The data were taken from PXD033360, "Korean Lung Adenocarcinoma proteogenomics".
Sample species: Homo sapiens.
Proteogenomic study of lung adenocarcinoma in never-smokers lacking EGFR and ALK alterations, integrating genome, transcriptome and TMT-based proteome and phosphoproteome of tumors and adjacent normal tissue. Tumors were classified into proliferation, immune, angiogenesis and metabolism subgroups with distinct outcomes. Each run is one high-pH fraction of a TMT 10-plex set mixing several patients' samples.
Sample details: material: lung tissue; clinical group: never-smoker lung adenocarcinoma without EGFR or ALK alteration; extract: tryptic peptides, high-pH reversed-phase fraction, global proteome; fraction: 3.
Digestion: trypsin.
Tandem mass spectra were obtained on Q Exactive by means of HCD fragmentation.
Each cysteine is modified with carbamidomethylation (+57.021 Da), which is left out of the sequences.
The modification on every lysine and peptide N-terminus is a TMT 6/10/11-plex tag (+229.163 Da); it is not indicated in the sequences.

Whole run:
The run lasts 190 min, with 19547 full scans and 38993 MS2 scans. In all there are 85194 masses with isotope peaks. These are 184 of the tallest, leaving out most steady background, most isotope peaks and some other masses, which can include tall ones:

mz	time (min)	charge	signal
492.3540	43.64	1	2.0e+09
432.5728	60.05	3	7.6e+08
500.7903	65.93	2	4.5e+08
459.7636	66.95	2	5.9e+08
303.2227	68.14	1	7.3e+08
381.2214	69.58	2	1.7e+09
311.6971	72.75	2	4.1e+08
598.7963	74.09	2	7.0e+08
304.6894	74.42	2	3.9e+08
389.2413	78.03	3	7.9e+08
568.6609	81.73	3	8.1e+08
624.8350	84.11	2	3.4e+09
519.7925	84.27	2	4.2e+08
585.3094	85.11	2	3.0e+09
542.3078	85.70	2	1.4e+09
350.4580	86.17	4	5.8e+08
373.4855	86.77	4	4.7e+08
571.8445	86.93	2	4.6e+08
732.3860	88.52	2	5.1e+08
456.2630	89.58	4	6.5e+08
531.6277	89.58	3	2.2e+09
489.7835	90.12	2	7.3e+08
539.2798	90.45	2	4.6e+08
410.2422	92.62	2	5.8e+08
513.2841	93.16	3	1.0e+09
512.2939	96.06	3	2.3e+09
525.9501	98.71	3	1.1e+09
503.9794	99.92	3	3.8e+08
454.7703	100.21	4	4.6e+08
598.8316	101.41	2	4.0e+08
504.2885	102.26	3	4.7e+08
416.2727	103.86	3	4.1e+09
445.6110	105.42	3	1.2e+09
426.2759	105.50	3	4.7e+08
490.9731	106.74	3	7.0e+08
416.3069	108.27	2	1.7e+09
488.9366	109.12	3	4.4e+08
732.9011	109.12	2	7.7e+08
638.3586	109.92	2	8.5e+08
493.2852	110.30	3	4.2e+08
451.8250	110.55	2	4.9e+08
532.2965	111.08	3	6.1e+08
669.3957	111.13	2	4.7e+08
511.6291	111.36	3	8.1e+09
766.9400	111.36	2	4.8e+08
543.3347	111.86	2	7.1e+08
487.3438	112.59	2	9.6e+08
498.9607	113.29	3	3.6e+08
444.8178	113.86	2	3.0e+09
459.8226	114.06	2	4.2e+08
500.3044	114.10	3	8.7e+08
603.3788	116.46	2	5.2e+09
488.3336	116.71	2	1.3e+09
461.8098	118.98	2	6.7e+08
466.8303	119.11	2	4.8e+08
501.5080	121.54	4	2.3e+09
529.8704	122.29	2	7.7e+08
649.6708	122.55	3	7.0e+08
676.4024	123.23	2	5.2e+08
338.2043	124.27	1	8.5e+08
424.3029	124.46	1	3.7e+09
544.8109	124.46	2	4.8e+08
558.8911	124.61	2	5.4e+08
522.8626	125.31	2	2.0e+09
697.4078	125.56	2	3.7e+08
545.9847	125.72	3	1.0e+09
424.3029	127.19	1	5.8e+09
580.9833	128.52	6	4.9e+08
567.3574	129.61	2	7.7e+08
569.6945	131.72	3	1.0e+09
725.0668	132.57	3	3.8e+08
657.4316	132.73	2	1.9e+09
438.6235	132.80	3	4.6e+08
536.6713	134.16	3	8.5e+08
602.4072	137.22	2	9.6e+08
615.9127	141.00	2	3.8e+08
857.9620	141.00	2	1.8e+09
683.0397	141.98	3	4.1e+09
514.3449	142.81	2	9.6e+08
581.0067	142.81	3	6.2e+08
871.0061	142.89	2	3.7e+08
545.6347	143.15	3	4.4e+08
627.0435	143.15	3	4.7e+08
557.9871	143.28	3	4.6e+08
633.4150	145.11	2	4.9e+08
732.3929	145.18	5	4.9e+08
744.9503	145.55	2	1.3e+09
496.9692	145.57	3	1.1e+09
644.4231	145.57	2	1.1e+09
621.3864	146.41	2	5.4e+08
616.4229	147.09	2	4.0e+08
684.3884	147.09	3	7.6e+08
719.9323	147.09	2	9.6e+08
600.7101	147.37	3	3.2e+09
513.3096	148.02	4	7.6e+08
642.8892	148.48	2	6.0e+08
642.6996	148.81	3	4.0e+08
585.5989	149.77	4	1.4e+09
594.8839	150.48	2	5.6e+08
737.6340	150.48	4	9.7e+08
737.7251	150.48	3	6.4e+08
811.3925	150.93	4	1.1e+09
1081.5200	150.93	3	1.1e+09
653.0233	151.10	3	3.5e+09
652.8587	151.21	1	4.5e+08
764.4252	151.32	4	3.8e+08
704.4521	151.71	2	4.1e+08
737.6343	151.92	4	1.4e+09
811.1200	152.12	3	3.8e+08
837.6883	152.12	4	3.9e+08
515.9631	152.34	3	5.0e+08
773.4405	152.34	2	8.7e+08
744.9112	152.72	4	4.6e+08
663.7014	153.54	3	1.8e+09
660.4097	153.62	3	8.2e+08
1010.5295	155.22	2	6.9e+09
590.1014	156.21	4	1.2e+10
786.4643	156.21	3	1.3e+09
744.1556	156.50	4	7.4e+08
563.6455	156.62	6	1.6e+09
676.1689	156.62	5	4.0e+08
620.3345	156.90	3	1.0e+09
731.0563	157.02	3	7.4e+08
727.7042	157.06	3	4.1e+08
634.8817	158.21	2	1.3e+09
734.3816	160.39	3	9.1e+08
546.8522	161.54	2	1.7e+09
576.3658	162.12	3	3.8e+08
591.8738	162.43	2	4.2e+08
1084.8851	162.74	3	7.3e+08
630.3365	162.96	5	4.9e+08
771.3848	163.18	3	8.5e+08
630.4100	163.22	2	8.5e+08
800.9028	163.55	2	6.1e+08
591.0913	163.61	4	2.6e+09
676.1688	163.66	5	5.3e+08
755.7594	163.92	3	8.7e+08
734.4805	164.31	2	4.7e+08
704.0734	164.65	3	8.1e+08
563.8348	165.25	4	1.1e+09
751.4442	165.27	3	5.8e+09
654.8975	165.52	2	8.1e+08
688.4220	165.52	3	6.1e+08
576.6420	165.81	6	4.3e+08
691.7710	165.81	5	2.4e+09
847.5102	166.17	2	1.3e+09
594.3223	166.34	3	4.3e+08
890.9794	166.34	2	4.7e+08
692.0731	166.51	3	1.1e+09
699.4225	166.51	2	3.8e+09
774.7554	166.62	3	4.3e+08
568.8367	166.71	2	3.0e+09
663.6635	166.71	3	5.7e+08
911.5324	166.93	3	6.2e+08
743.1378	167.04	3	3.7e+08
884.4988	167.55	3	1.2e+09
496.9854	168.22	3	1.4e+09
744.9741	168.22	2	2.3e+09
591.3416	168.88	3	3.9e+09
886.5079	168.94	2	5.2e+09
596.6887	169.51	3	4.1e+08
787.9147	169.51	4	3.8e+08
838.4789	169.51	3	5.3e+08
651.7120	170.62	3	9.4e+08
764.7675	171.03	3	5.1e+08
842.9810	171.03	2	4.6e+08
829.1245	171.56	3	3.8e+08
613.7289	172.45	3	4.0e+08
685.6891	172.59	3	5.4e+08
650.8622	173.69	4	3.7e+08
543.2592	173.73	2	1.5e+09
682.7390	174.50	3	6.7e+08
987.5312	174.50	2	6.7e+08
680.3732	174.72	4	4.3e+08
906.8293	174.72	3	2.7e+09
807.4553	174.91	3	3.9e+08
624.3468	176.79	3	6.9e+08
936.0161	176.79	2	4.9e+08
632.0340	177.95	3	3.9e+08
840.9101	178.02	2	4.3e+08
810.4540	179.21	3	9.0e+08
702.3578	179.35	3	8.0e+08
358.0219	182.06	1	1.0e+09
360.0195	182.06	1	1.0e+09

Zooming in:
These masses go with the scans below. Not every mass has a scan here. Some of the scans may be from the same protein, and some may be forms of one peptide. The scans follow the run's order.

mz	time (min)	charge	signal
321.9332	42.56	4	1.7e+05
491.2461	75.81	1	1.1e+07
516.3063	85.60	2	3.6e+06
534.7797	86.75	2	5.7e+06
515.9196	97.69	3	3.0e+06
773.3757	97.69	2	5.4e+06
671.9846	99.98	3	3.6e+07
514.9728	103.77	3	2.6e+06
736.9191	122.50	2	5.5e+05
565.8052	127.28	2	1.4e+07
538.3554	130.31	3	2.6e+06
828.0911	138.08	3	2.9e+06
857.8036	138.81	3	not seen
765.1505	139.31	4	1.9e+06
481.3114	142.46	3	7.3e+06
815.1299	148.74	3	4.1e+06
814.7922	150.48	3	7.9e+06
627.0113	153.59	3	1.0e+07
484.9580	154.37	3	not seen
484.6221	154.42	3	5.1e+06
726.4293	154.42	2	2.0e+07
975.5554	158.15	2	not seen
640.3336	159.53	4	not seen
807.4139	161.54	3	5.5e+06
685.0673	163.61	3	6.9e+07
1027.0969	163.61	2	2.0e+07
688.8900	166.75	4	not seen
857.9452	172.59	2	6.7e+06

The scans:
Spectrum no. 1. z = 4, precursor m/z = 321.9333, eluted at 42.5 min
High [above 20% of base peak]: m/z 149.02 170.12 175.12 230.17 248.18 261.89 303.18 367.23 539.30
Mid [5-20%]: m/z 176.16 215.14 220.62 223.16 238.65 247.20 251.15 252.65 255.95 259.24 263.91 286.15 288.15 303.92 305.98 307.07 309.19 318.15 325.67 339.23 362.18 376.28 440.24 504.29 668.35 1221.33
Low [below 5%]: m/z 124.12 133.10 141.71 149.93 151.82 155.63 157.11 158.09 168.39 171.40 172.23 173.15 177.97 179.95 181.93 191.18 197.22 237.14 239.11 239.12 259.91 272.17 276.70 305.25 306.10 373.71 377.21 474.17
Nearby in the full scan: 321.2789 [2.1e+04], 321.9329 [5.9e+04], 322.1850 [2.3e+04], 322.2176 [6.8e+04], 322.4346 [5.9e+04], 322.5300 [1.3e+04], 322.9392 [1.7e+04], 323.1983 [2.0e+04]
What each peak is:
* 175.12 = y1
* 303.18 = y2
* 440.24 = y3
* 220.62 = y3++
* 539.30 = y4
* 668.35 = y5
* 367.23 = b1
* 504.29 = b2
* 252.65 = b2++
* 309.19 = b3++
* 373.71 = b4++
* 157.11 = y1-H2O
* 158.09 = y1-NH3
* 286.15 = y2-NH3
* 325.67 = y5-H2O++
* 339.23 = a1
* 230.17 = cleaved tag
Likeliest peptide: HHLEVHQR (confidence 99%)
Source protein: Zinc finger and SCAN domain-containing protein 25 (ZSCAN25, Q6NSZ9)

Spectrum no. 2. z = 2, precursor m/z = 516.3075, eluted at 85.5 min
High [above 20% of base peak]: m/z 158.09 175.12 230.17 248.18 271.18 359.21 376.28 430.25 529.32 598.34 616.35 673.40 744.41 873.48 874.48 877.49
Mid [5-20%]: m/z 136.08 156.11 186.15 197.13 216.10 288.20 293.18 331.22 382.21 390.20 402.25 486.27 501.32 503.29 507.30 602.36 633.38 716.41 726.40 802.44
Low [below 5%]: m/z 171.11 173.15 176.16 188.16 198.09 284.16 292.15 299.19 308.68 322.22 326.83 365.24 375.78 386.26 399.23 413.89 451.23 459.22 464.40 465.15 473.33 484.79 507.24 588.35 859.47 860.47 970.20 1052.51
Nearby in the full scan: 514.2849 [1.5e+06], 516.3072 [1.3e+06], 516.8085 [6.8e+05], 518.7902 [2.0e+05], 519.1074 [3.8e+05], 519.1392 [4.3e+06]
What each peak is:
* 175.12 = y1
* 288.20 = y2
* 503.29 = y4
* 602.36 = y5
* 673.40 = y6
* 359.21 = b1
* 430.25 = b2
* 529.32 = b3
* 616.35 = b4
* 744.41 = b5
* 158.09 = y1-NH3
* 271.18 = y2-NH3
* 399.23 = y3-NH3
* 486.27 = y4-NH3
* 598.34 = b4-H2O
* 726.40 = b5-H2O
* 331.22 = a1
* 402.25 = a2
* 501.32 = a3
* 588.35 = a4
* 716.41 = a5
* 507.30 = precursor-H2O++
* 171.11 = internal AV
* 198.09 = internal SQ-H2O
* 216.10 = internal SQ
* 230.17 = cleaved tag
Likeliest peptide: EAVSQLR (confidence 99%)
Source protein: Zinc finger protein 24 (ZNF24, P17028)

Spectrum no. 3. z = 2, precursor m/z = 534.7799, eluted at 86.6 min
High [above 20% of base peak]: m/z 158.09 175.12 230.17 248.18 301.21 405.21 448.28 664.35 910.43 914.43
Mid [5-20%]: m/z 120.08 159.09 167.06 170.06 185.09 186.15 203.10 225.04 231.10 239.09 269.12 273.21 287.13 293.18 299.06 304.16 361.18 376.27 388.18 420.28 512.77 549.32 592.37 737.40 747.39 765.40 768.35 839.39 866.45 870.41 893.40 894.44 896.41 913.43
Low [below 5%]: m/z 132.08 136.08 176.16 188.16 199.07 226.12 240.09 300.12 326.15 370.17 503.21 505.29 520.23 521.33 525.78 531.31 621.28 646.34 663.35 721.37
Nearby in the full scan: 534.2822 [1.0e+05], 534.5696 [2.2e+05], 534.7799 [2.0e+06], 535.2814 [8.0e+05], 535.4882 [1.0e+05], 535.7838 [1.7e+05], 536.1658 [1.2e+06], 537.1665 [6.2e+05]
What each peak is:
* 175.12 = y1
* 304.16 = y2
* 405.21 = y3
* 520.23 = y4
* 621.28 = y5
* 768.35 = y6
* 301.21 = b1
* 448.28 = b2
* 549.32 = b3
* 664.35 = b4
* 765.40 = b5
* 894.44 = b6
* 158.09 = y1-NH3
* 287.13 = y2-NH3
* 388.18 = y3-NH3
* 503.21 = y4-NH3
* 531.31 = b3-H2O
* 646.34 = b4-H2O
* 747.39 = b5-H2O
* 273.21 = a1
* 420.28 = a2
* 521.33 = a3
* 737.40 = a5
* 866.45 = a6
* 525.78 = precursor-H2O++
* 203.10 = internal TE-CO
* 231.10 = internal TE
* 120.08 = F immonium
* 230.17 = cleaved tag
Likeliest peptide: AFTDTER (confidence 99%)
Source protein: Heat shock cognate 71 kDa protein (HSPA8, P11142) (or a close relative)

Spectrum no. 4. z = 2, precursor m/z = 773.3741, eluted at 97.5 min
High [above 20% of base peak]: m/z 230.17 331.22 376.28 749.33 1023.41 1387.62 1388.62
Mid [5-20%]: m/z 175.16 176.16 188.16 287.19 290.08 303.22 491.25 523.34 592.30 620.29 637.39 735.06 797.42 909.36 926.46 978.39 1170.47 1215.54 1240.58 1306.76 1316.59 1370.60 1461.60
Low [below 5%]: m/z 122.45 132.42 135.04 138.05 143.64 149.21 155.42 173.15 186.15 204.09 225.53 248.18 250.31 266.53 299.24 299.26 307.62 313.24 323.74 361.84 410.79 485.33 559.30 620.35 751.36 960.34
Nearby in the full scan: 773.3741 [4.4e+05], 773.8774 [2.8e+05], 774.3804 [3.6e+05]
What each peak is:
* 376.28 = y1
* 523.34 = y2
* 637.39 = y3
* 797.42 = y4
* 926.46 = y5
* 1215.54 = y7
* 331.22 = b1
* 491.25 = b2
* 620.29 = b3
* 749.33 = b4
* 909.36 = b5
* 1023.41 = b6
* 1170.47 = b7
* 303.22 = a1
* 592.30 = a3
* 230.17 = cleaved tag
Likeliest peptide: TCEECNFK (confidence 99%)
Source protein: Integrin beta-4 (ITGB4, P16144)

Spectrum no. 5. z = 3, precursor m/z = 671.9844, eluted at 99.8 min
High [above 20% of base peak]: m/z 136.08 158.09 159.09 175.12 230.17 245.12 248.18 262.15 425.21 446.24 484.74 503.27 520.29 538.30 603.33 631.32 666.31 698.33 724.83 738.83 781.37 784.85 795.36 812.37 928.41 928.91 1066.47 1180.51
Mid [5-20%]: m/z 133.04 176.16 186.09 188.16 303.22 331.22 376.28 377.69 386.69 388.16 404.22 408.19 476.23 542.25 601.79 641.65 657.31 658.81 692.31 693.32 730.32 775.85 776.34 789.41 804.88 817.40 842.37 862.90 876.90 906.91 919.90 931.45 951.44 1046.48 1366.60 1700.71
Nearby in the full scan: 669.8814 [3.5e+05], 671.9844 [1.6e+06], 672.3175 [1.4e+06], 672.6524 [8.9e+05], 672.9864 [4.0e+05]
What each peak is:
* 175.12 = y1
* 262.15 = y2
* 425.21 = y3
* 538.30 = y4
* 698.33 = y5
* 812.37 = y6
* 484.74 = y7++
* 542.25 = y8++
* 692.31 = y10++
* 784.85 = y12++
* 842.37 = y13++
* 331.22 = b1
* 446.24 = b2
* 503.27 = b3
* 631.32 = b4
* 817.40 = b5
* 931.45 = b6
* 1046.48 = b7
* 601.79 = b8++
* 658.81 = b9++
* 738.83 = b10++
* 795.36 = b11++
* 876.90 = b12++
* 158.09 = y1-NH3
* 245.12 = y2-NH3
* 408.19 = y3-NH3
* 520.29 = y4-H2O
* 951.44 = y7-NH3
* 476.23 = y7-NH3++
* 1066.47 = y8-NH3
* 1180.51 = y9-NH3
* 1366.60 = y10-NH3
* 775.85 = y12-H2O++
* 776.34 = y12-NH3++
* 730.32 = b10-NH3++
* 303.22 = a1
* 603.33 = a4
* 789.41 = a5
* 666.31 = precursor-NH3+++
* 186.09 = internal GQ
* 388.16 = internal NCL
* 133.04 = C(cam) immonium
* 136.08 = Y immonium
* 159.09 = W immonium
* 230.17 = cleaved tag
Likeliest peptide: TDGQWNDRNCLYSR (confidence 99%)
Source protein: Pulmonary surfactant-associated protein A1 (SFTPA1, Q8IWL2) (or a close relative)

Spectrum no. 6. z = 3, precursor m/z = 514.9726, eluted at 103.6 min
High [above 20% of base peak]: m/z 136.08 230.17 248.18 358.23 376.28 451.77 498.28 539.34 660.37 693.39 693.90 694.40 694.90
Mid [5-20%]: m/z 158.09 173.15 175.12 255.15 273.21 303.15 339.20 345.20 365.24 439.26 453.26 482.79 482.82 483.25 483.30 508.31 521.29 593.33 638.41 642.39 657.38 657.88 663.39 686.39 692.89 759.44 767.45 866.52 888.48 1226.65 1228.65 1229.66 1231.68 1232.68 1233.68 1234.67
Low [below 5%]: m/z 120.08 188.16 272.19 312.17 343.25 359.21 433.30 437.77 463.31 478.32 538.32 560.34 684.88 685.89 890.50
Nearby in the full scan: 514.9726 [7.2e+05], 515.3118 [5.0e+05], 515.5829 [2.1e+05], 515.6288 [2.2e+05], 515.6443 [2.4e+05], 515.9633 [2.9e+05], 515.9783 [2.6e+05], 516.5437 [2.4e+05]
What each peak is:
* 376.28 = y1
* 539.34 = y2
* 638.41 = y3
* 767.45 = y4
* 866.52 = y5
* 358.23 = b1
* 521.29 = b2
* 339.20 = b3++
* 453.26 = b5++
* 660.37 = b3-NH3
* 759.44 = b4-NH3
* 888.48 = b5-NH3
* 136.08 = Y immonium
* 230.17 = cleaved tag
Likeliest peptide: QYRVEVYK (confidence 99%)
Source protein: DNA mismatch repair protein Msh2 (MSH2, P43246)

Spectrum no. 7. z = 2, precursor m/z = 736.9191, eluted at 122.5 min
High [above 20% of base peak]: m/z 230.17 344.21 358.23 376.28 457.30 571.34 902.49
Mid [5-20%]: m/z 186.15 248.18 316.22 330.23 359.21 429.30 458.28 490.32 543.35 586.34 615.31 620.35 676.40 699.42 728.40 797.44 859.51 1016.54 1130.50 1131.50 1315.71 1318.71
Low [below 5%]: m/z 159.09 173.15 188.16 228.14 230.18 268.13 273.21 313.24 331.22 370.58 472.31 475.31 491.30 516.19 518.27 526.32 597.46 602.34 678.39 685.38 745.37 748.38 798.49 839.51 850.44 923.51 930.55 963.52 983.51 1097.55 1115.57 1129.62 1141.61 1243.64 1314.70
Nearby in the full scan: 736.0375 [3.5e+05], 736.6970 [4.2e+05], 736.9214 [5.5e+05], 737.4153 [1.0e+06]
What each peak is:
* 376.28 = y1
* 490.32 = y2
* 676.40 = y3
* 902.49 = y5
* 1016.54 = y6
* 1129.62 = y7
* 344.21 = b1
* 457.30 = b2
* 571.34 = b3
* 797.44 = b5
* 983.51 = b6
* 1097.55 = b7
* 472.31 = y2-H2O
* 316.22 = a1
* 429.30 = a2
* 543.35 = a3
* 728.40 = precursor-NH3++
* 159.09 = W immonium
* 230.17 = cleaved tag
Likeliest peptide: NLNPEWNK (confidence 99%)
Source protein: Multiple C2 and transmembrane domain-containing protein 2 (MCTP2, Q6DN12) (or a close relative)

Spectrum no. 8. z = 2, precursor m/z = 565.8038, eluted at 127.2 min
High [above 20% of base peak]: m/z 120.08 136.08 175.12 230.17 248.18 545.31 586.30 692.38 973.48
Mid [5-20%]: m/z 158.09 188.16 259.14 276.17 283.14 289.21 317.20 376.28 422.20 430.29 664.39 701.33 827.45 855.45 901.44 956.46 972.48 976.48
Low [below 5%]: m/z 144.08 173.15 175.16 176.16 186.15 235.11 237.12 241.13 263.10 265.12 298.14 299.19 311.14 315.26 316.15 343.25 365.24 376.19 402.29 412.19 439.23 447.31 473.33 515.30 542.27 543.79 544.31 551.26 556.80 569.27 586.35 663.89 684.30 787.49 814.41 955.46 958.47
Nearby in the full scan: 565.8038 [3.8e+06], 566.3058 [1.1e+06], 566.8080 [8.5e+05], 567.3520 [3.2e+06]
What each peak is:
* 175.12 = y1
* 276.17 = y2
* 439.23 = y3
* 586.30 = y4
* 701.33 = y5
* 814.41 = y6
* 317.20 = b1
* 430.29 = b2
* 545.31 = b3
* 692.38 = b4
* 855.45 = b5
* 158.09 = y1-NH3
* 259.14 = y2-NH3
* 422.20 = y3-NH3
* 569.27 = y4-NH3
* 684.30 = y5-NH3
* 289.21 = a1
* 402.29 = a2
* 664.39 = a4
* 827.45 = a5
* 556.80 = precursor-H2O++
* 235.11 = internal DF-CO
* 237.12 = internal YT-CO
* 263.10 = internal DF
* 265.12 = internal YT
* 283.14 = internal FY-CO
* 311.14 = internal FY
* 376.19 = internal LDF
* 412.19 = internal FYT
* 120.08 = F immonium
* 136.08 = Y immonium
* 230.17 = cleaved tag
Likeliest peptide: SLDFYTR (confidence 99%)
Source protein: Lactoylglutathione lyase (GLO1, Q04760)

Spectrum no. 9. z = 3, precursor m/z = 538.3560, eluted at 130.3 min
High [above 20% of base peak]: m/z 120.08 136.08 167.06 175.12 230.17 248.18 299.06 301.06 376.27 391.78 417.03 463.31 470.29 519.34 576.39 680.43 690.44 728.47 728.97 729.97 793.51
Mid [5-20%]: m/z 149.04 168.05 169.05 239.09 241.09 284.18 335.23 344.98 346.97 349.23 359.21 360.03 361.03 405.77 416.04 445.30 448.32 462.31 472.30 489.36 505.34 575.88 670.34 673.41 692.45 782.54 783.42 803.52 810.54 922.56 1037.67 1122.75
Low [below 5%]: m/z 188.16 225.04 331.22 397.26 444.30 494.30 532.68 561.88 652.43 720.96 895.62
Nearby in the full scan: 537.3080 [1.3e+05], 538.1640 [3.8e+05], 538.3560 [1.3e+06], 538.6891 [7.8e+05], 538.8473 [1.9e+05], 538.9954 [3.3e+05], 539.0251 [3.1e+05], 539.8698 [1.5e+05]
What each peak is:
* 376.27 = y1
* 463.31 = y2
* 576.39 = y3
* 690.44 = y4
* 803.52 = y5
* 331.22 = b1
* 349.23 = b4++
* 810.54 = b5
* 405.77 = b5++
* 462.31 = b6++
* 1037.67 = b7
* 519.34 = b7++
* 575.88 = b8++
* 445.30 = y2-H2O
* 673.41 = y4-NH3
* 470.29 = b2-NH3
* 284.18 = b3-NH3++
* 680.43 = b4-NH3
* 793.51 = b5-NH3
* 397.26 = b5-NH3++
* 782.54 = a5
* 532.68 = precursor-NH3+++
* 230.17 = cleaved tag
Likeliest peptide: TRPLLINLSK (confidence 99%)
Source protein: Multiple C2 and transmembrane domain-containing protein 2 (MCTP2, Q6DN12)

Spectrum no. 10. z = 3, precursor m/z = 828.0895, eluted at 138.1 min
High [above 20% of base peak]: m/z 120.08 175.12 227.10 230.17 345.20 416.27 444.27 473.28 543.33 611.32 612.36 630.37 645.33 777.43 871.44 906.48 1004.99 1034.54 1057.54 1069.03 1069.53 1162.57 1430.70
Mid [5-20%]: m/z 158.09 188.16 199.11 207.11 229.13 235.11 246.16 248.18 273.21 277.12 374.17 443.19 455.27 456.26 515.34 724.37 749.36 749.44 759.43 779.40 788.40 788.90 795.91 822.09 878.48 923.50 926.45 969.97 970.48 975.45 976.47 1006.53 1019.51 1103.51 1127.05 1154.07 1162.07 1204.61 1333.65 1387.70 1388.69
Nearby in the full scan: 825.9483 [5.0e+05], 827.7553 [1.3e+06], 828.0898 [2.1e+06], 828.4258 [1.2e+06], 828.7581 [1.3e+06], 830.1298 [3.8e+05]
What each peak is:
* 175.12 = y1
* 246.16 = y2
* 473.28 = y4
* 645.33 = y6
* 611.32 = y11++
* 724.37 = y13++
* 788.40 = y14++
* 926.45 = y16++
* 969.97 = y17++
* 1019.51 = y18++
* 345.20 = b1
* 444.27 = b2
* 543.33 = b3
* 630.37 = b4
* 777.43 = b5
* 906.48 = b6
* 1034.54 = b7
* 1004.99 = b16++
* 1069.03 = b17++
* 1154.07 = b19++
* 158.09 = y1-NH3
* 229.13 = y2-NH3
* 455.27 = y4-H2O
* 456.26 = y4-NH3
* 871.44 = y8-NH3
* 1057.54 = y10-NH3
* 1204.61 = y11-NH3
* 1333.65 = y12-NH3
* 1430.70 = y13-NH3
* 779.40 = y14-H2O++
* 612.36 = b4-H2O
* 759.43 = b5-H2O
* 416.27 = a2
* 515.34 = a3
* 749.44 = a5
* 878.48 = a6
* 1006.53 = a7
* 822.09 = precursor-NH3+++
* 199.11 = internal PE-CO
* 207.11 = internal SF-CO
* 227.10 = internal PE
* 235.11 = internal SF
* 277.12 = internal FE
* 374.17 = internal PEF
* 120.08 = F immonium
* 230.17 = cleaved tag
* 788.90 = y14++ isotope
* 1069.53 = b17++ isotope
Likeliest peptide: DVVSFEQPEFSVSRGDQVAR at M+1 (confidence 99%)
Source protein: Integrin beta-4 (ITGB4, P16144)

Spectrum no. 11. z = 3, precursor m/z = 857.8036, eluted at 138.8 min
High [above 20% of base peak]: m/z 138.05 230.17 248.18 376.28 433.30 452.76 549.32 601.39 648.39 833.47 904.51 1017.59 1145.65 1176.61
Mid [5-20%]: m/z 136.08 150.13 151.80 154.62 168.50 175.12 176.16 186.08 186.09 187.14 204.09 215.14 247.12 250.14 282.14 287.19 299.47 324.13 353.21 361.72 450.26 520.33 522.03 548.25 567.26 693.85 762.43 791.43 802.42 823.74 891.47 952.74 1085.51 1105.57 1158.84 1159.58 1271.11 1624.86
What each peak is:
* 376.28 = y1
* 433.30 = y2
* 520.33 = y3
* 762.43 = y5
* 891.47 = y6
* 1105.57 = y8
* 1176.61 = y9
* 287.19 = b1
* 450.26 = b2
* 549.32 = b3
* 648.39 = b4
* 833.47 = b6
* 904.51 = b7
* 1017.59 = b8
* 1145.65 = b9
* 791.43 = b13++
* 1159.58 = y9-NH3
* 186.09 = internal GQ
* 324.13 = internal HAD
* 136.08 = Y immonium
* 230.17 = cleaved tag
Likeliest peptide: GYVVGQALQLHADVENQSGK (confidence 99%)
Source protein: Arrestin domain-containing protein 1 (ARRDC1, Q8N5I2)

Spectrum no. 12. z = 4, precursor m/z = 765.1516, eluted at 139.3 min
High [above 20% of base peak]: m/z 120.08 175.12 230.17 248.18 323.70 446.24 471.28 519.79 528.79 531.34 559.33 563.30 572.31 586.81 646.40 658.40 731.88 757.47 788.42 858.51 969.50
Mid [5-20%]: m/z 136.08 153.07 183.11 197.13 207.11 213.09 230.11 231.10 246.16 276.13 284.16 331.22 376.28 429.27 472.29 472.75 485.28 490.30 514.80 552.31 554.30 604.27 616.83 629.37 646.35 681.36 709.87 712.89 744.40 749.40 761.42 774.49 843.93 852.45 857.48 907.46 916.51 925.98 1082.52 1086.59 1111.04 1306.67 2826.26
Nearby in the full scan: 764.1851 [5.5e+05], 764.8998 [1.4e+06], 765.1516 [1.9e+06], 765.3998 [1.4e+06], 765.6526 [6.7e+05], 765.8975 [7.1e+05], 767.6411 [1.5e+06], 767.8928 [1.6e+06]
What each peak is:
* 175.12 = y1
* 331.22 = y2
* 646.40 = y5
* 323.70 = y5++
* 761.42 = y6
* 552.31 = y9++
* 616.83 = y10++
* 681.36 = y11++
* 731.88 = y12++
* 788.42 = y13++
* 852.45 = y14++
* 925.98 = y15++
* 969.50 = y16++
* 1306.67 = y22++
* 446.24 = b2
* 559.33 = b3
* 658.40 = b4
* 757.47 = b5
* 629.37 = y5-NH3
* 744.40 = y6-NH3
* 857.48 = y7-NH3
* 1086.59 = y9-NH3
* 843.93 = y14-NH3++
* 531.34 = a3
* 213.09 = internal TE-H2O
* 230.11 = internal TQ
* 231.10 = internal TE
* 276.13 = internal FQ
* 472.29 = internal TTLR
* 120.08 = F immonium
* 230.17 = cleaved tag
Likeliest peptide: ESIVVM[+15.9949]ESSFQITEETQIDTTLRR (confidence 90%)
Source protein: Integrin beta-4 (ITGB4, P16144)

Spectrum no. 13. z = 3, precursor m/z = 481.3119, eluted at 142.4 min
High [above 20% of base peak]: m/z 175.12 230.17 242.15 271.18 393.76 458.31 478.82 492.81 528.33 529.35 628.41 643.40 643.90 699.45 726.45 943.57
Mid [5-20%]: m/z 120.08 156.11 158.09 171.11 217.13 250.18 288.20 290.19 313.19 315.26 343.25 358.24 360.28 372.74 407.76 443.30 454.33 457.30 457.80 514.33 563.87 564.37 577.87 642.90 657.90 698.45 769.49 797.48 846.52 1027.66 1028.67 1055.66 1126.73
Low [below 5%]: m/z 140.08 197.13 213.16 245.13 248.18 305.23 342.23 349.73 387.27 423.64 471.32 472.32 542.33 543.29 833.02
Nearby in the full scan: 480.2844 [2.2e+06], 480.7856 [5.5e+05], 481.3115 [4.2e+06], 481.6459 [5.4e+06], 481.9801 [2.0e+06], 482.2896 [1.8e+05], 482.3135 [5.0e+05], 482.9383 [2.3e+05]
What each peak is:
* 175.12 = y1
* 288.20 = y2
* 387.27 = y3
* 458.31 = y4
* 529.35 = y5
* 628.41 = y6
* 699.45 = y7
* 846.52 = y8
* 943.57 = y9
* 343.25 = b1
* 250.18 = b2++
* 407.76 = b5++
* 457.30 = b6++
* 492.81 = b7++
* 1055.66 = b8
* 528.33 = b8++
* 577.87 = b9++
* 158.09 = y1-NH3
* 271.18 = y2-NH3
* 290.19 = b3-NH3++
* 726.45 = b4-NH3
* 797.48 = b5-NH3
* 315.26 = a1
* 1027.66 = a8
* 171.11 = internal AV
* 213.16 = internal VL
* 217.13 = internal PF-CO
* 242.15 = internal AVA
* 245.13 = internal PF
* 313.19 = internal AVAA
* 120.08 = F immonium
* 230.17 = cleaved tag
* 457.80 = b6++ isotope
* 1028.67 = a8 isotope
Likeliest peptide: IRPFAVAAVLR (confidence 99%)
Source protein: Phenylalanine--tRNA ligase beta subunit (FARSB, Q9NSD9)

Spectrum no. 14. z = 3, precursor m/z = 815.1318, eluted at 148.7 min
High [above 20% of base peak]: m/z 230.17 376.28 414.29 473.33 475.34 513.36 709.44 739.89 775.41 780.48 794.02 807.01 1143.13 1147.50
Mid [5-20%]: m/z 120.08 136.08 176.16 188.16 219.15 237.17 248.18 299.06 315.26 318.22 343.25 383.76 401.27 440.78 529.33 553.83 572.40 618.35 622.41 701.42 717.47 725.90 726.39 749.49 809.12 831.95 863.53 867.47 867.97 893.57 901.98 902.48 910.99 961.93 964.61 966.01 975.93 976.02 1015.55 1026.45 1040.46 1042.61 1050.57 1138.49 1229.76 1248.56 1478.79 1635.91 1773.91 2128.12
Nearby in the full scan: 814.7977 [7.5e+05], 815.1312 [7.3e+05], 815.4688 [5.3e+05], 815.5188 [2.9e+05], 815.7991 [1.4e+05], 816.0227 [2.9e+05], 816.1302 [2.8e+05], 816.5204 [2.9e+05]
What each peak is:
* 376.28 = y1
* 475.34 = y2
* 622.41 = y3
* 709.44 = y4
* 780.48 = y5
* 893.57 = y6
* 964.61 = y7
* 1050.57 = y17++
* 343.25 = b1
* 414.29 = b2
* 513.36 = b3
* 383.76 = b5++
* 440.78 = b6++
* 553.83 = b8++
* 618.35 = b9++
* 1478.79 = b11
* 739.89 = b11++
* 775.41 = b12++
* 831.95 = b13++
* 867.47 = b14++
* 910.99 = b15++
* 749.49 = b5-NH3
* 863.53 = b6-NH3
* 901.98 = b15-H2O++
* 902.48 = b15-NH3++
* 976.02 = b16-NH3++
* 315.26 = a1
* 809.12 = precursor-NH3+++
* 120.08 = F immonium
* 230.17 = cleaved tag
* 867.97 = b14++ isotope
Likeliest peptide: IAVPRNPEENEAIASFVK at M+1 (confidence 99%)
Source protein: Pulmonary surfactant-associated protein A1 (SFTPA1, Q8IWL2) (or a close relative)

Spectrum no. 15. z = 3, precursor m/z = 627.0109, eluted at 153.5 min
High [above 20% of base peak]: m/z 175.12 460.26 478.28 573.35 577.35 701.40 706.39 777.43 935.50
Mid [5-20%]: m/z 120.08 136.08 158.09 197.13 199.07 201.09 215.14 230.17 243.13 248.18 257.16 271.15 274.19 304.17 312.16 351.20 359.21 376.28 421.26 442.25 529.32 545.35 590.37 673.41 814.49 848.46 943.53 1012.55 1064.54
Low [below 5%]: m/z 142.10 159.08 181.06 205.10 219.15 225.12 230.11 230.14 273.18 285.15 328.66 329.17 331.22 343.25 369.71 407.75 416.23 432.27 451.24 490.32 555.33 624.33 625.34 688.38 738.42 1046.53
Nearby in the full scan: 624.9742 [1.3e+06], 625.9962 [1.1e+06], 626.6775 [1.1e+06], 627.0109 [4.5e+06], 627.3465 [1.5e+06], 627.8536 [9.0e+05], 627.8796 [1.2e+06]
What each peak is:
* 175.12 = y1
* 274.19 = y2
* 421.26 = y3
* 478.28 = y4
* 577.35 = y5
* 706.39 = y6
* 777.43 = y7
* 848.46 = y8
* 935.50 = y9
* 1064.54 = y10
* 359.21 = b1
* 460.26 = b2
* 573.35 = b3
* 701.40 = b4
* 814.49 = b5
* 943.53 = b6
* 158.09 = y1-NH3
* 257.16 = y2-NH3
* 688.38 = y6-H2O
* 1046.53 = y10-H2O
* 442.25 = b2-H2O
* 555.33 = b3-H2O
* 1012.55 = b7-H2O
* 331.22 = a1
* 432.27 = a2
* 545.35 = a3
* 673.41 = a4
* 159.08 = internal SA
* 197.13 = internal TL-H2O
* 201.09 = internal AE
* 205.10 = internal GF
* 215.14 = internal TL
* 225.12 = internal LE-H2O
* 230.11 = internal SAA
* 243.13 = internal LE
* 304.17 = internal VGF
* 120.08 = F immonium
* 230.17 = cleaved tag
Likeliest peptide: ETLQLESAAEVGFVR at M+1 (confidence 99%)
Source protein: DNA mismatch repair protein Msh2 (MSH2, P43246)

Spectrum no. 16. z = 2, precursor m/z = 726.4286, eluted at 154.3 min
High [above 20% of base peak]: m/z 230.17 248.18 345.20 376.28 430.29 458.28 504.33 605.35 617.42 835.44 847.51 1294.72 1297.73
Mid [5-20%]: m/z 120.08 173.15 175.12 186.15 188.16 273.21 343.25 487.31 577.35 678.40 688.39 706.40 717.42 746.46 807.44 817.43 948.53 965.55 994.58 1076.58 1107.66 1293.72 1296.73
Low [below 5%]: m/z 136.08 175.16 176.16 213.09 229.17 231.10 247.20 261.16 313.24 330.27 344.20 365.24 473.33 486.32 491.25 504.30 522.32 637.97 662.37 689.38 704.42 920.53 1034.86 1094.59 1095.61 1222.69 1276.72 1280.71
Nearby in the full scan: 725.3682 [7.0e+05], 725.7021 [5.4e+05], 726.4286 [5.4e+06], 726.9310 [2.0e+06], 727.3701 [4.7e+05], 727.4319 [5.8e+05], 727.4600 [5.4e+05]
What each peak is:
* 376.28 = y1
* 504.33 = y2
* 617.42 = y3
* 746.46 = y4
* 847.51 = y5
* 994.58 = y6
* 1107.66 = y7
* 345.20 = b1
* 458.28 = b2
* 605.35 = b3
* 706.40 = b4
* 835.44 = b5
* 948.53 = b6
* 1076.58 = b7
* 486.32 = y2-H2O
* 487.31 = y2-NH3
* 688.39 = b4-H2O
* 817.43 = b5-H2O
* 430.29 = a2
* 577.35 = a3
* 678.40 = a4
* 807.44 = a5
* 920.53 = a6
* 717.42 = precursor-H2O++
* 213.09 = internal TE-H2O
* 231.10 = internal TE
* 261.16 = internal LF
* 491.25 = internal LFTE
* 120.08 = F immonium
* 230.17 = cleaved tag
Likeliest peptide: DLFTELQK (confidence 99%)
Source protein: Integrin alpha-L (ITGAL, P20701)

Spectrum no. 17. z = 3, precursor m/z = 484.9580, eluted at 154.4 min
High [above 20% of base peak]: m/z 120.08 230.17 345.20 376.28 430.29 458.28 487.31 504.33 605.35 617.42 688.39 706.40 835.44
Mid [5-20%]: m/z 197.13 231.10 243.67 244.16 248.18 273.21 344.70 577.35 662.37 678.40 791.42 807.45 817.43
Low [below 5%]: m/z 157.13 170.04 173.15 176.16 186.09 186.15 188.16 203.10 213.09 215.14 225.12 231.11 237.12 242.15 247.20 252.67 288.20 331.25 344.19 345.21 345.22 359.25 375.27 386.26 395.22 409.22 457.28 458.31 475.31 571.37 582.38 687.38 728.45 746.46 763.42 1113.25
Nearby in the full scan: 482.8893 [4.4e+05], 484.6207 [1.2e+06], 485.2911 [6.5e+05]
What each peak is:
* 376.28 = y1
* 504.33 = y2
* 252.67 = y2++
* 617.42 = y3
* 746.46 = y4
* 345.20 = b1
* 458.28 = b2
* 605.35 = b3
* 706.40 = b4
* 835.44 = b5
* 359.25 = y1-NH3
* 487.31 = y2-NH3
* 244.16 = y2-NH3++
* 728.45 = y4-H2O
* 688.39 = b4-H2O
* 817.43 = b5-H2O
* 430.29 = a2
* 577.35 = a3
* 678.40 = a4
* 807.45 = a5
* 203.10 = internal TE-CO
* 213.09 = internal TE-H2O
* 231.10 = internal TE
* 242.15 = internal LQ
* 120.08 = F immonium
* 230.17 = cleaved tag
Likeliest peptide: DLFTELQK at M+1 (confidence 99%)
Source protein: Integrin alpha-L (ITGAL, P20701)

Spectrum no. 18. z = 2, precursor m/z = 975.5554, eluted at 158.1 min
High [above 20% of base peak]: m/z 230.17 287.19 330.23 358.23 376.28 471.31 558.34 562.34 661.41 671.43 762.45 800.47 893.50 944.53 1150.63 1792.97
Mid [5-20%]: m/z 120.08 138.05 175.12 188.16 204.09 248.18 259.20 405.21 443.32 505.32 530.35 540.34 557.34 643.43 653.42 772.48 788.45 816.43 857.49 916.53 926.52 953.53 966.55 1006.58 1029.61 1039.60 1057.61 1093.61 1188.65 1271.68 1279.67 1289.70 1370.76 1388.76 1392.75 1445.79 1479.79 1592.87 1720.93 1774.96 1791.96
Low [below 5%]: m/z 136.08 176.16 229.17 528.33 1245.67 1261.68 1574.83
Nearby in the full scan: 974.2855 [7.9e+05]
What each peak is:
* 376.28 = y1
* 505.32 = y2
* 562.34 = y3
* 661.41 = y4
* 762.45 = y5
* 893.50 = y6
* 1006.58 = y7
* 1093.61 = y8
* 1150.63 = y9
* 1279.67 = y10
* 1392.75 = y11
* 1479.79 = y12
* 1592.87 = y13
* 287.19 = b1
* 358.23 = b2
* 471.31 = b3
* 558.34 = b4
* 671.43 = b5
* 800.47 = b6
* 857.49 = b7
* 944.53 = b8
* 1057.61 = b9
* 1188.65 = b10
* 1289.70 = b11
* 1388.76 = b12
* 1445.79 = b13
* 1574.83 = b14
* 1261.68 = y10-H2O
* 540.34 = b4-H2O
* 653.42 = b5-H2O
* 926.52 = b8-H2O
* 1039.60 = b9-H2O
* 1271.68 = b11-H2O
* 1370.76 = b12-H2O
* 259.20 = a1
* 330.23 = a2
* 443.32 = a3
* 530.35 = a4
* 643.43 = a5
* 772.48 = a6
* 916.53 = a8
* 1029.61 = a9
* 966.55 = precursor-H2O++
* 230.17 = cleaved tag
Likeliest peptide: GALSLQ[+0.9840]GSIMTVGEK (confidence 99%)
Source protein: Pulmonary surfactant-associated protein A1 (SFTPA1, Q8IWL2) (or a close relative)

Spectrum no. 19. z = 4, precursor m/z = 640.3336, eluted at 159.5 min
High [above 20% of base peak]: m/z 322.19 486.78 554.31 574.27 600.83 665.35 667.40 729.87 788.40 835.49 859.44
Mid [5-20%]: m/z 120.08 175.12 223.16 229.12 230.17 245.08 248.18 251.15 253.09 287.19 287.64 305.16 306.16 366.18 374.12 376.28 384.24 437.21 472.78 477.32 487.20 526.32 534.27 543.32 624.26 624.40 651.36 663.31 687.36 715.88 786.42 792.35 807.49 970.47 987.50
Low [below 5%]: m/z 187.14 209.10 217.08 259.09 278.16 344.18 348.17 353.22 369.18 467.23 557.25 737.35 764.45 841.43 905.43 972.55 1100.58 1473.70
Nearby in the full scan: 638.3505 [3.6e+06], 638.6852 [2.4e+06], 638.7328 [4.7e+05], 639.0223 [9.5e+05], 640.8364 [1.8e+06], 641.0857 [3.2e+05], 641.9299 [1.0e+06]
What each peak is:
* 175.12 = y1
* 322.19 = y2
* 437.21 = y3
* 574.27 = y4
* 287.64 = y4++
* 687.36 = y5
* 344.18 = y5++
* 788.40 = y6
* 859.44 = y7
* 987.50 = y8
* 1100.58 = y9
* 1473.70 = y12
* 737.35 = y12++
* 287.19 = b1
* 384.24 = b2
* 554.31 = b4
* 667.40 = b5
* 764.45 = b6
* 835.49 = b7
* 972.55 = b8
* 486.78 = b8++
* 543.32 = b9++
* 600.83 = b10++
* 665.35 = b11++
* 729.87 = b12++
* 786.42 = b13++
* 305.16 = y2-NH3
* 557.25 = y4-NH3
* 841.43 = y7-H2O
* 970.47 = y8-NH3
* 526.32 = a4
* 807.49 = a7
* 209.10 = internal AH
* 217.08 = internal DE-CO
* 223.16 = internal HL-CO
* 229.12 = internal LD
* 245.08 = internal DE
* 251.15 = internal HL
* 253.09 = internal HD
* 259.09 = internal EE
* 306.16 = internal PAH
* 366.18 = internal HLD
* 374.12 = internal DEE
* 467.23 = internal TLHD
* 487.20 = internal LDEE
* 534.27 = internal PAHLD
* 663.31 = internal PAHLDE
* 120.08 = F immonium
* 230.17 = cleaved tag
Likeliest peptide: GPP[+15.9949]GLPAHLDEELQATLHDFR (confidence 75%); alternatively something unlisted (confidence 25%)
Source protein: Pulmonary surfactant-associated protein A1 (SFTPA1, Q8IWL2) (or a close relative), if the peptide is right

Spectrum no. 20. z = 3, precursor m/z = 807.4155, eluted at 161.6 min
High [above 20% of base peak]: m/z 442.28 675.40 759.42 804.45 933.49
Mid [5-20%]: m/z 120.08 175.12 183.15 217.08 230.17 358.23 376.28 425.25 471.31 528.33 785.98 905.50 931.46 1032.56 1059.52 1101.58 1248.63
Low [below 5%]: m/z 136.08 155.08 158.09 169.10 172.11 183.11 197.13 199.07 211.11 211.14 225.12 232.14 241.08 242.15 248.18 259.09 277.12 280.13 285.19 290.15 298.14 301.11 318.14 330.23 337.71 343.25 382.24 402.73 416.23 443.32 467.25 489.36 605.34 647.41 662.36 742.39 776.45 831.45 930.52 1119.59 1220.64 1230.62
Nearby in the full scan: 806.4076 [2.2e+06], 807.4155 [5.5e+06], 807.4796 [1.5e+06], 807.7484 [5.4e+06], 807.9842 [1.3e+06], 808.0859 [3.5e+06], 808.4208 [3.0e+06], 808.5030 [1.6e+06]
What each peak is:
* 175.12 = y1
* 232.14 = y2
* 442.28 = y4
* 605.34 = y5
* 662.36 = y6
* 759.42 = y7
* 931.46 = y9
* 1059.52 = y10
* 358.23 = b1
* 471.31 = b2
* 528.33 = b3
* 675.40 = b4
* 804.45 = b5
* 933.49 = b6
* 1032.56 = b7
* 1119.59 = b8
* 1248.63 = b9
* 158.09 = y1-NH3
* 425.25 = y4-NH3
* 742.39 = y7-NH3
* 1101.58 = b8-H2O
* 1230.62 = b9-H2O
* 330.23 = a1
* 443.32 = a2
* 647.41 = a4
* 776.45 = a5
* 905.50 = a6
* 1220.64 = a9
* 155.08 = internal PG
* 183.15 = internal PL-CO
* 199.07 = internal SE-H2O
* 211.14 = internal PL
* 217.08 = internal SE
* 241.08 = internal EE-H2O
* 242.15 = internal LQ
* 259.09 = internal EE
* 277.12 = internal FE
* 301.11 = internal QGD
* 318.14 = internal PGY
* 120.08 = F immonium
* 136.08 = Y immonium
* 230.17 = cleaved tag
Likeliest peptide: QLGFEEVSELQGDPGYPLGR (confidence 99%)
Source protein: Integrin alpha-L (ITGAL, P20701)

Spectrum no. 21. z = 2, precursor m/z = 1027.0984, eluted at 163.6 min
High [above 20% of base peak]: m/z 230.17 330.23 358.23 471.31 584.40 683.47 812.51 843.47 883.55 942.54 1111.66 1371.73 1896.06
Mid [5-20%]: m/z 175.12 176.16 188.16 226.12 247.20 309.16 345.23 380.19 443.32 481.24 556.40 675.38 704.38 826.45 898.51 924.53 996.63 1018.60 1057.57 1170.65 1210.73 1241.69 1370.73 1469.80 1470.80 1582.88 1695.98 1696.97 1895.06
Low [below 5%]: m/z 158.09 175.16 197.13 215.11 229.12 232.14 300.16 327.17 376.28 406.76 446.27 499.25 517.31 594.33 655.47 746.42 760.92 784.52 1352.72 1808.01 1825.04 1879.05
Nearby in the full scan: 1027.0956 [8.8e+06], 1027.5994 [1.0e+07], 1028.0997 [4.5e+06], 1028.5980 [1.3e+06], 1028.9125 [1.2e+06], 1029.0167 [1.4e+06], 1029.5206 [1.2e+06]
What each peak is:
* 175.12 = y1
* 232.14 = y2
* 345.23 = y3
* 446.27 = y4
* 517.31 = y5
* 675.38 = y7
* 746.42 = y8
* 843.47 = y9
* 942.54 = y10
* 1057.57 = y11
* 1170.65 = y12
* 1241.69 = y13
* 1370.73 = y14
* 1469.80 = y15
* 1582.88 = y16
* 1695.98 = y17
* 358.23 = b1
* 471.31 = b2
* 584.40 = b3
* 683.47 = b4
* 812.51 = b5
* 883.55 = b6
* 996.63 = b7
* 1111.66 = b8
* 1210.73 = b9
* 158.09 = y1-NH3
* 215.11 = y2-NH3
* 826.45 = y9-NH3
* 924.53 = y10-H2O
* 1352.72 = y14-H2O
* 330.23 = a1
* 443.32 = a2
* 556.40 = a3
* 655.47 = a4
* 784.52 = a5
* 197.13 = internal VP
* 226.12 = internal PAG
* 229.12 = internal VE
* 300.16 = internal VEA
* 327.17 = internal PAGT
* 499.25 = internal PAGTAT
* 230.17 = cleaved tag
* 1371.73 = y14 isotope
* 1470.80 = y15 isotope
Likeliest peptide: QLLVEAIDVPAGTATLGR (confidence 99%)
Source protein: Integrin beta-4 (ITGB4, P16144)

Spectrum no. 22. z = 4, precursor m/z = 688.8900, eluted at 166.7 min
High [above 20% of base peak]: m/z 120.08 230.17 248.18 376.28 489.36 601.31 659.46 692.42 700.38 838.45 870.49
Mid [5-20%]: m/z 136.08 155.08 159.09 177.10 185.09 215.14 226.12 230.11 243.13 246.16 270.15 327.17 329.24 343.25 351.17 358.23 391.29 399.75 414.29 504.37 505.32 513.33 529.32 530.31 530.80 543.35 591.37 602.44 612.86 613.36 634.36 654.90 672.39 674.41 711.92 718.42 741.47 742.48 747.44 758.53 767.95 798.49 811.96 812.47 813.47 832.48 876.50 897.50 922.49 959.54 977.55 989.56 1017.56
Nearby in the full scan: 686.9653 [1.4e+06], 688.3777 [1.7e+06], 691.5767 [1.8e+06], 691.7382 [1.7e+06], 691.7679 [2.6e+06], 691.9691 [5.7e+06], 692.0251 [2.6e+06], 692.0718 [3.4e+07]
What each peak is:
* 376.28 = y1
* 505.32 = y2
* 634.36 = y3
* 838.45 = y5
* 654.90 = y7++
* 711.92 = y8++
* 747.44 = y9++
* 811.96 = y10++
* 358.23 = b1
* 601.31 = b3
* 700.38 = b4
* 813.47 = b5
* 870.49 = b6
* 1017.56 = b7
* 672.39 = a4
* 989.56 = a7
* 543.35 = internal ANK
* 120.08 = F immonium
* 230.17 = cleaved tag
Likeliest peptide: QQDVLGFLEANKIGFEEK (confidence 99%)
Source protein: Adapter SH3BGRL (SH3BGRL, O75368)

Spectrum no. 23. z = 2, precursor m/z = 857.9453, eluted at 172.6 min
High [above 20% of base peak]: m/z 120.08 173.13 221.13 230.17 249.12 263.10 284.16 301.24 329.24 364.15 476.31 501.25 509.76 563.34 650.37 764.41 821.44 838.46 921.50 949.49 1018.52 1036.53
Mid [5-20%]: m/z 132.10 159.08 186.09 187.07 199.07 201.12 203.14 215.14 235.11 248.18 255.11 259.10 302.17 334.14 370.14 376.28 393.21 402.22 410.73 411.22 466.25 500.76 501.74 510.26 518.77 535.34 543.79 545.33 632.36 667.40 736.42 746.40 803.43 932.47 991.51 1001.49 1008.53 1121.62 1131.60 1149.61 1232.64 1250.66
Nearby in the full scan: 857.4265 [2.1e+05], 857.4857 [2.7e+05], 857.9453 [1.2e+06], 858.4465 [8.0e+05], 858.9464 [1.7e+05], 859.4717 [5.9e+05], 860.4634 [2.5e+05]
What each peak is:
* 132.10 = y1
* 203.14 = y2
* 329.24 = b1
* 476.31 = b2
* 563.34 = b3
* 650.37 = b4
* 764.41 = b5
* 821.44 = b6
* 949.49 = b7
* 1036.53 = b8
* 1149.61 = b9
* 1250.66 = b10
* 545.33 = b3-H2O
* 632.36 = b4-H2O
* 746.40 = b5-H2O
* 803.43 = b6-H2O
* 932.47 = b7-NH3
* 1018.52 = b8-H2O
* 1131.60 = b9-H2O
* 1232.64 = b10-H2O
* 301.24 = a1
* 535.34 = a3
* 736.42 = a5
* 921.50 = a7
* 1008.53 = a8
* 1121.62 = a9
* 159.08 = internal DA-CO
* 173.13 = internal SI-CO
* 186.09 = internal GQ
* 187.07 = internal DA
* 201.12 = internal SI
* 215.14 = internal IT
* 221.13 = internal TF-CO
* 235.11 = internal FS
* 249.12 = internal TF
* 259.10 = internal SNG
* 263.10 = internal FD
* 284.16 = internal SIT-H2O
* 302.17 = internal SIT
* 334.14 = internal FDA
* 364.15 = internal TFD
* 120.08 = F immonium
* 230.17 = cleaved tag
Likeliest peptide: VFSSNGQSITFDAI (confidence 99%)
Source protein: Pulmonary surfactant-associated protein A1 (SFTPA1, Q8IWL2) (or a close relative)

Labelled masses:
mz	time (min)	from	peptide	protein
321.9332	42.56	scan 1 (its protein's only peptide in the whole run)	HHLEVHQR	ZSCAN25 (rests on one peptide)
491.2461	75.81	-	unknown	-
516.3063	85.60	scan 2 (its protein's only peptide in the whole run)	EAVSQLR	ZNF24 (rests on one peptide)
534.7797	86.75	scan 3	AFTDTER	HSPA8 (or a close relative)
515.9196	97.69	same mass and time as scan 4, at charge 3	TCEECNFK	ITGB4
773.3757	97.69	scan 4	TCEECNFK	ITGB4
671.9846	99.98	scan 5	TDGQWNDRNCLYSR	SFTPA1 (or a close relative)
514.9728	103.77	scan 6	QYRVEVYK	MSH2
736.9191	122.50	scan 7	NLNPEWNK	MCTP2 (or a close relative)
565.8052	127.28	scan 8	SLDFYTR	GLO1
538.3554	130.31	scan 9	TRPLLINLSK	MCTP2
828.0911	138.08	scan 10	DVVSFEQPEFSVSRGDQVAR at M+1	ITGB4
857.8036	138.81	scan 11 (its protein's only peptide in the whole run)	GYVVGQALQLHADVENQSGK	ARRDC1 (rests on one peptide)
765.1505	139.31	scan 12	ESIVVM[+15.9949]ESSFQITEETQIDTTLRR	ITGB4
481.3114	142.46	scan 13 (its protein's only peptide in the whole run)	IRPFAVAAVLR	FARSB (rests on one peptide)
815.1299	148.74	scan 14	IAVPRNPEENEAIASFVK at M+1	SFTPA1 (or a close relative)
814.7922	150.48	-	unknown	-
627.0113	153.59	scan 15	ETLQLESAAEVGFVR at M+1	MSH2
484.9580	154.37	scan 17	DLFTELQK at M+1	ITGAL
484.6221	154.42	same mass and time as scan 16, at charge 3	DLFTELQK	ITGAL
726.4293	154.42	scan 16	DLFTELQK	ITGAL
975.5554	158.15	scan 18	GALSLQ[+0.9840]GSIMTVGEK	SFTPA1 (or a close relative)
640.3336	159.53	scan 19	GPP[+15.9949]GLPAHLDEELQATLHDFR (uncertain)	SFTPA1 (or a close relative), if the peptide is right
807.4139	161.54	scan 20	QLGFEEVSELQGDPGYPLGR	ITGAL
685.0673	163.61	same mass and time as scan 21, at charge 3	QLLVEAIDVPAGTATLGR	ITGB4
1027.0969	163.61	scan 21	QLLVEAIDVPAGTATLGR	ITGB4
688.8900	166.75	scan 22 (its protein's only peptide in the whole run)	QQDVLGFLEANKIGFEEK	SH3BGRL (rests on one peptide)
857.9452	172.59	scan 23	VFSSNGQSITFDAI	SFTPA1 (or a close relative)

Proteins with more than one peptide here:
- Scans 4, 10, 12 and 21: 4 peptides of Integrin beta-4 (ITGB4, P16144). These scans cover residues 75-98, 647-654, 959-976 and 990-1009 of its 1822 residues.
- Scans 5, 14, 18 and 23: 4 peptides of Pulmonary surfactant-associated protein A1 (SFTPA1, Q8IWL2). These scans cover residues 123-151, 162-179 and 229-242 of its 248 residues. Each could also come from a close relative. Scan 19 may belong here too.
- Scans 6 and 15: 2 peptides of DNA mismatch repair protein Msh2 (MSH2, P43246). These scans cover residues 7-21 and 97-104 of its 934 residues.
- Scans 7 and 9: 2 peptides of Multiple C2 and transmembrane domain-containing protein 2 (MCTP2, Q6DN12). These scans cover residues 16-25 and 551-558 of its 878 residues. 1 of the peptides could also come from a close relative.
- Scans 16, 17 and 20: 2 peptides of Integrin alpha-L (ITGAL, P20701). These scans cover residues 322-329 and 501-520 of its 1170 residues.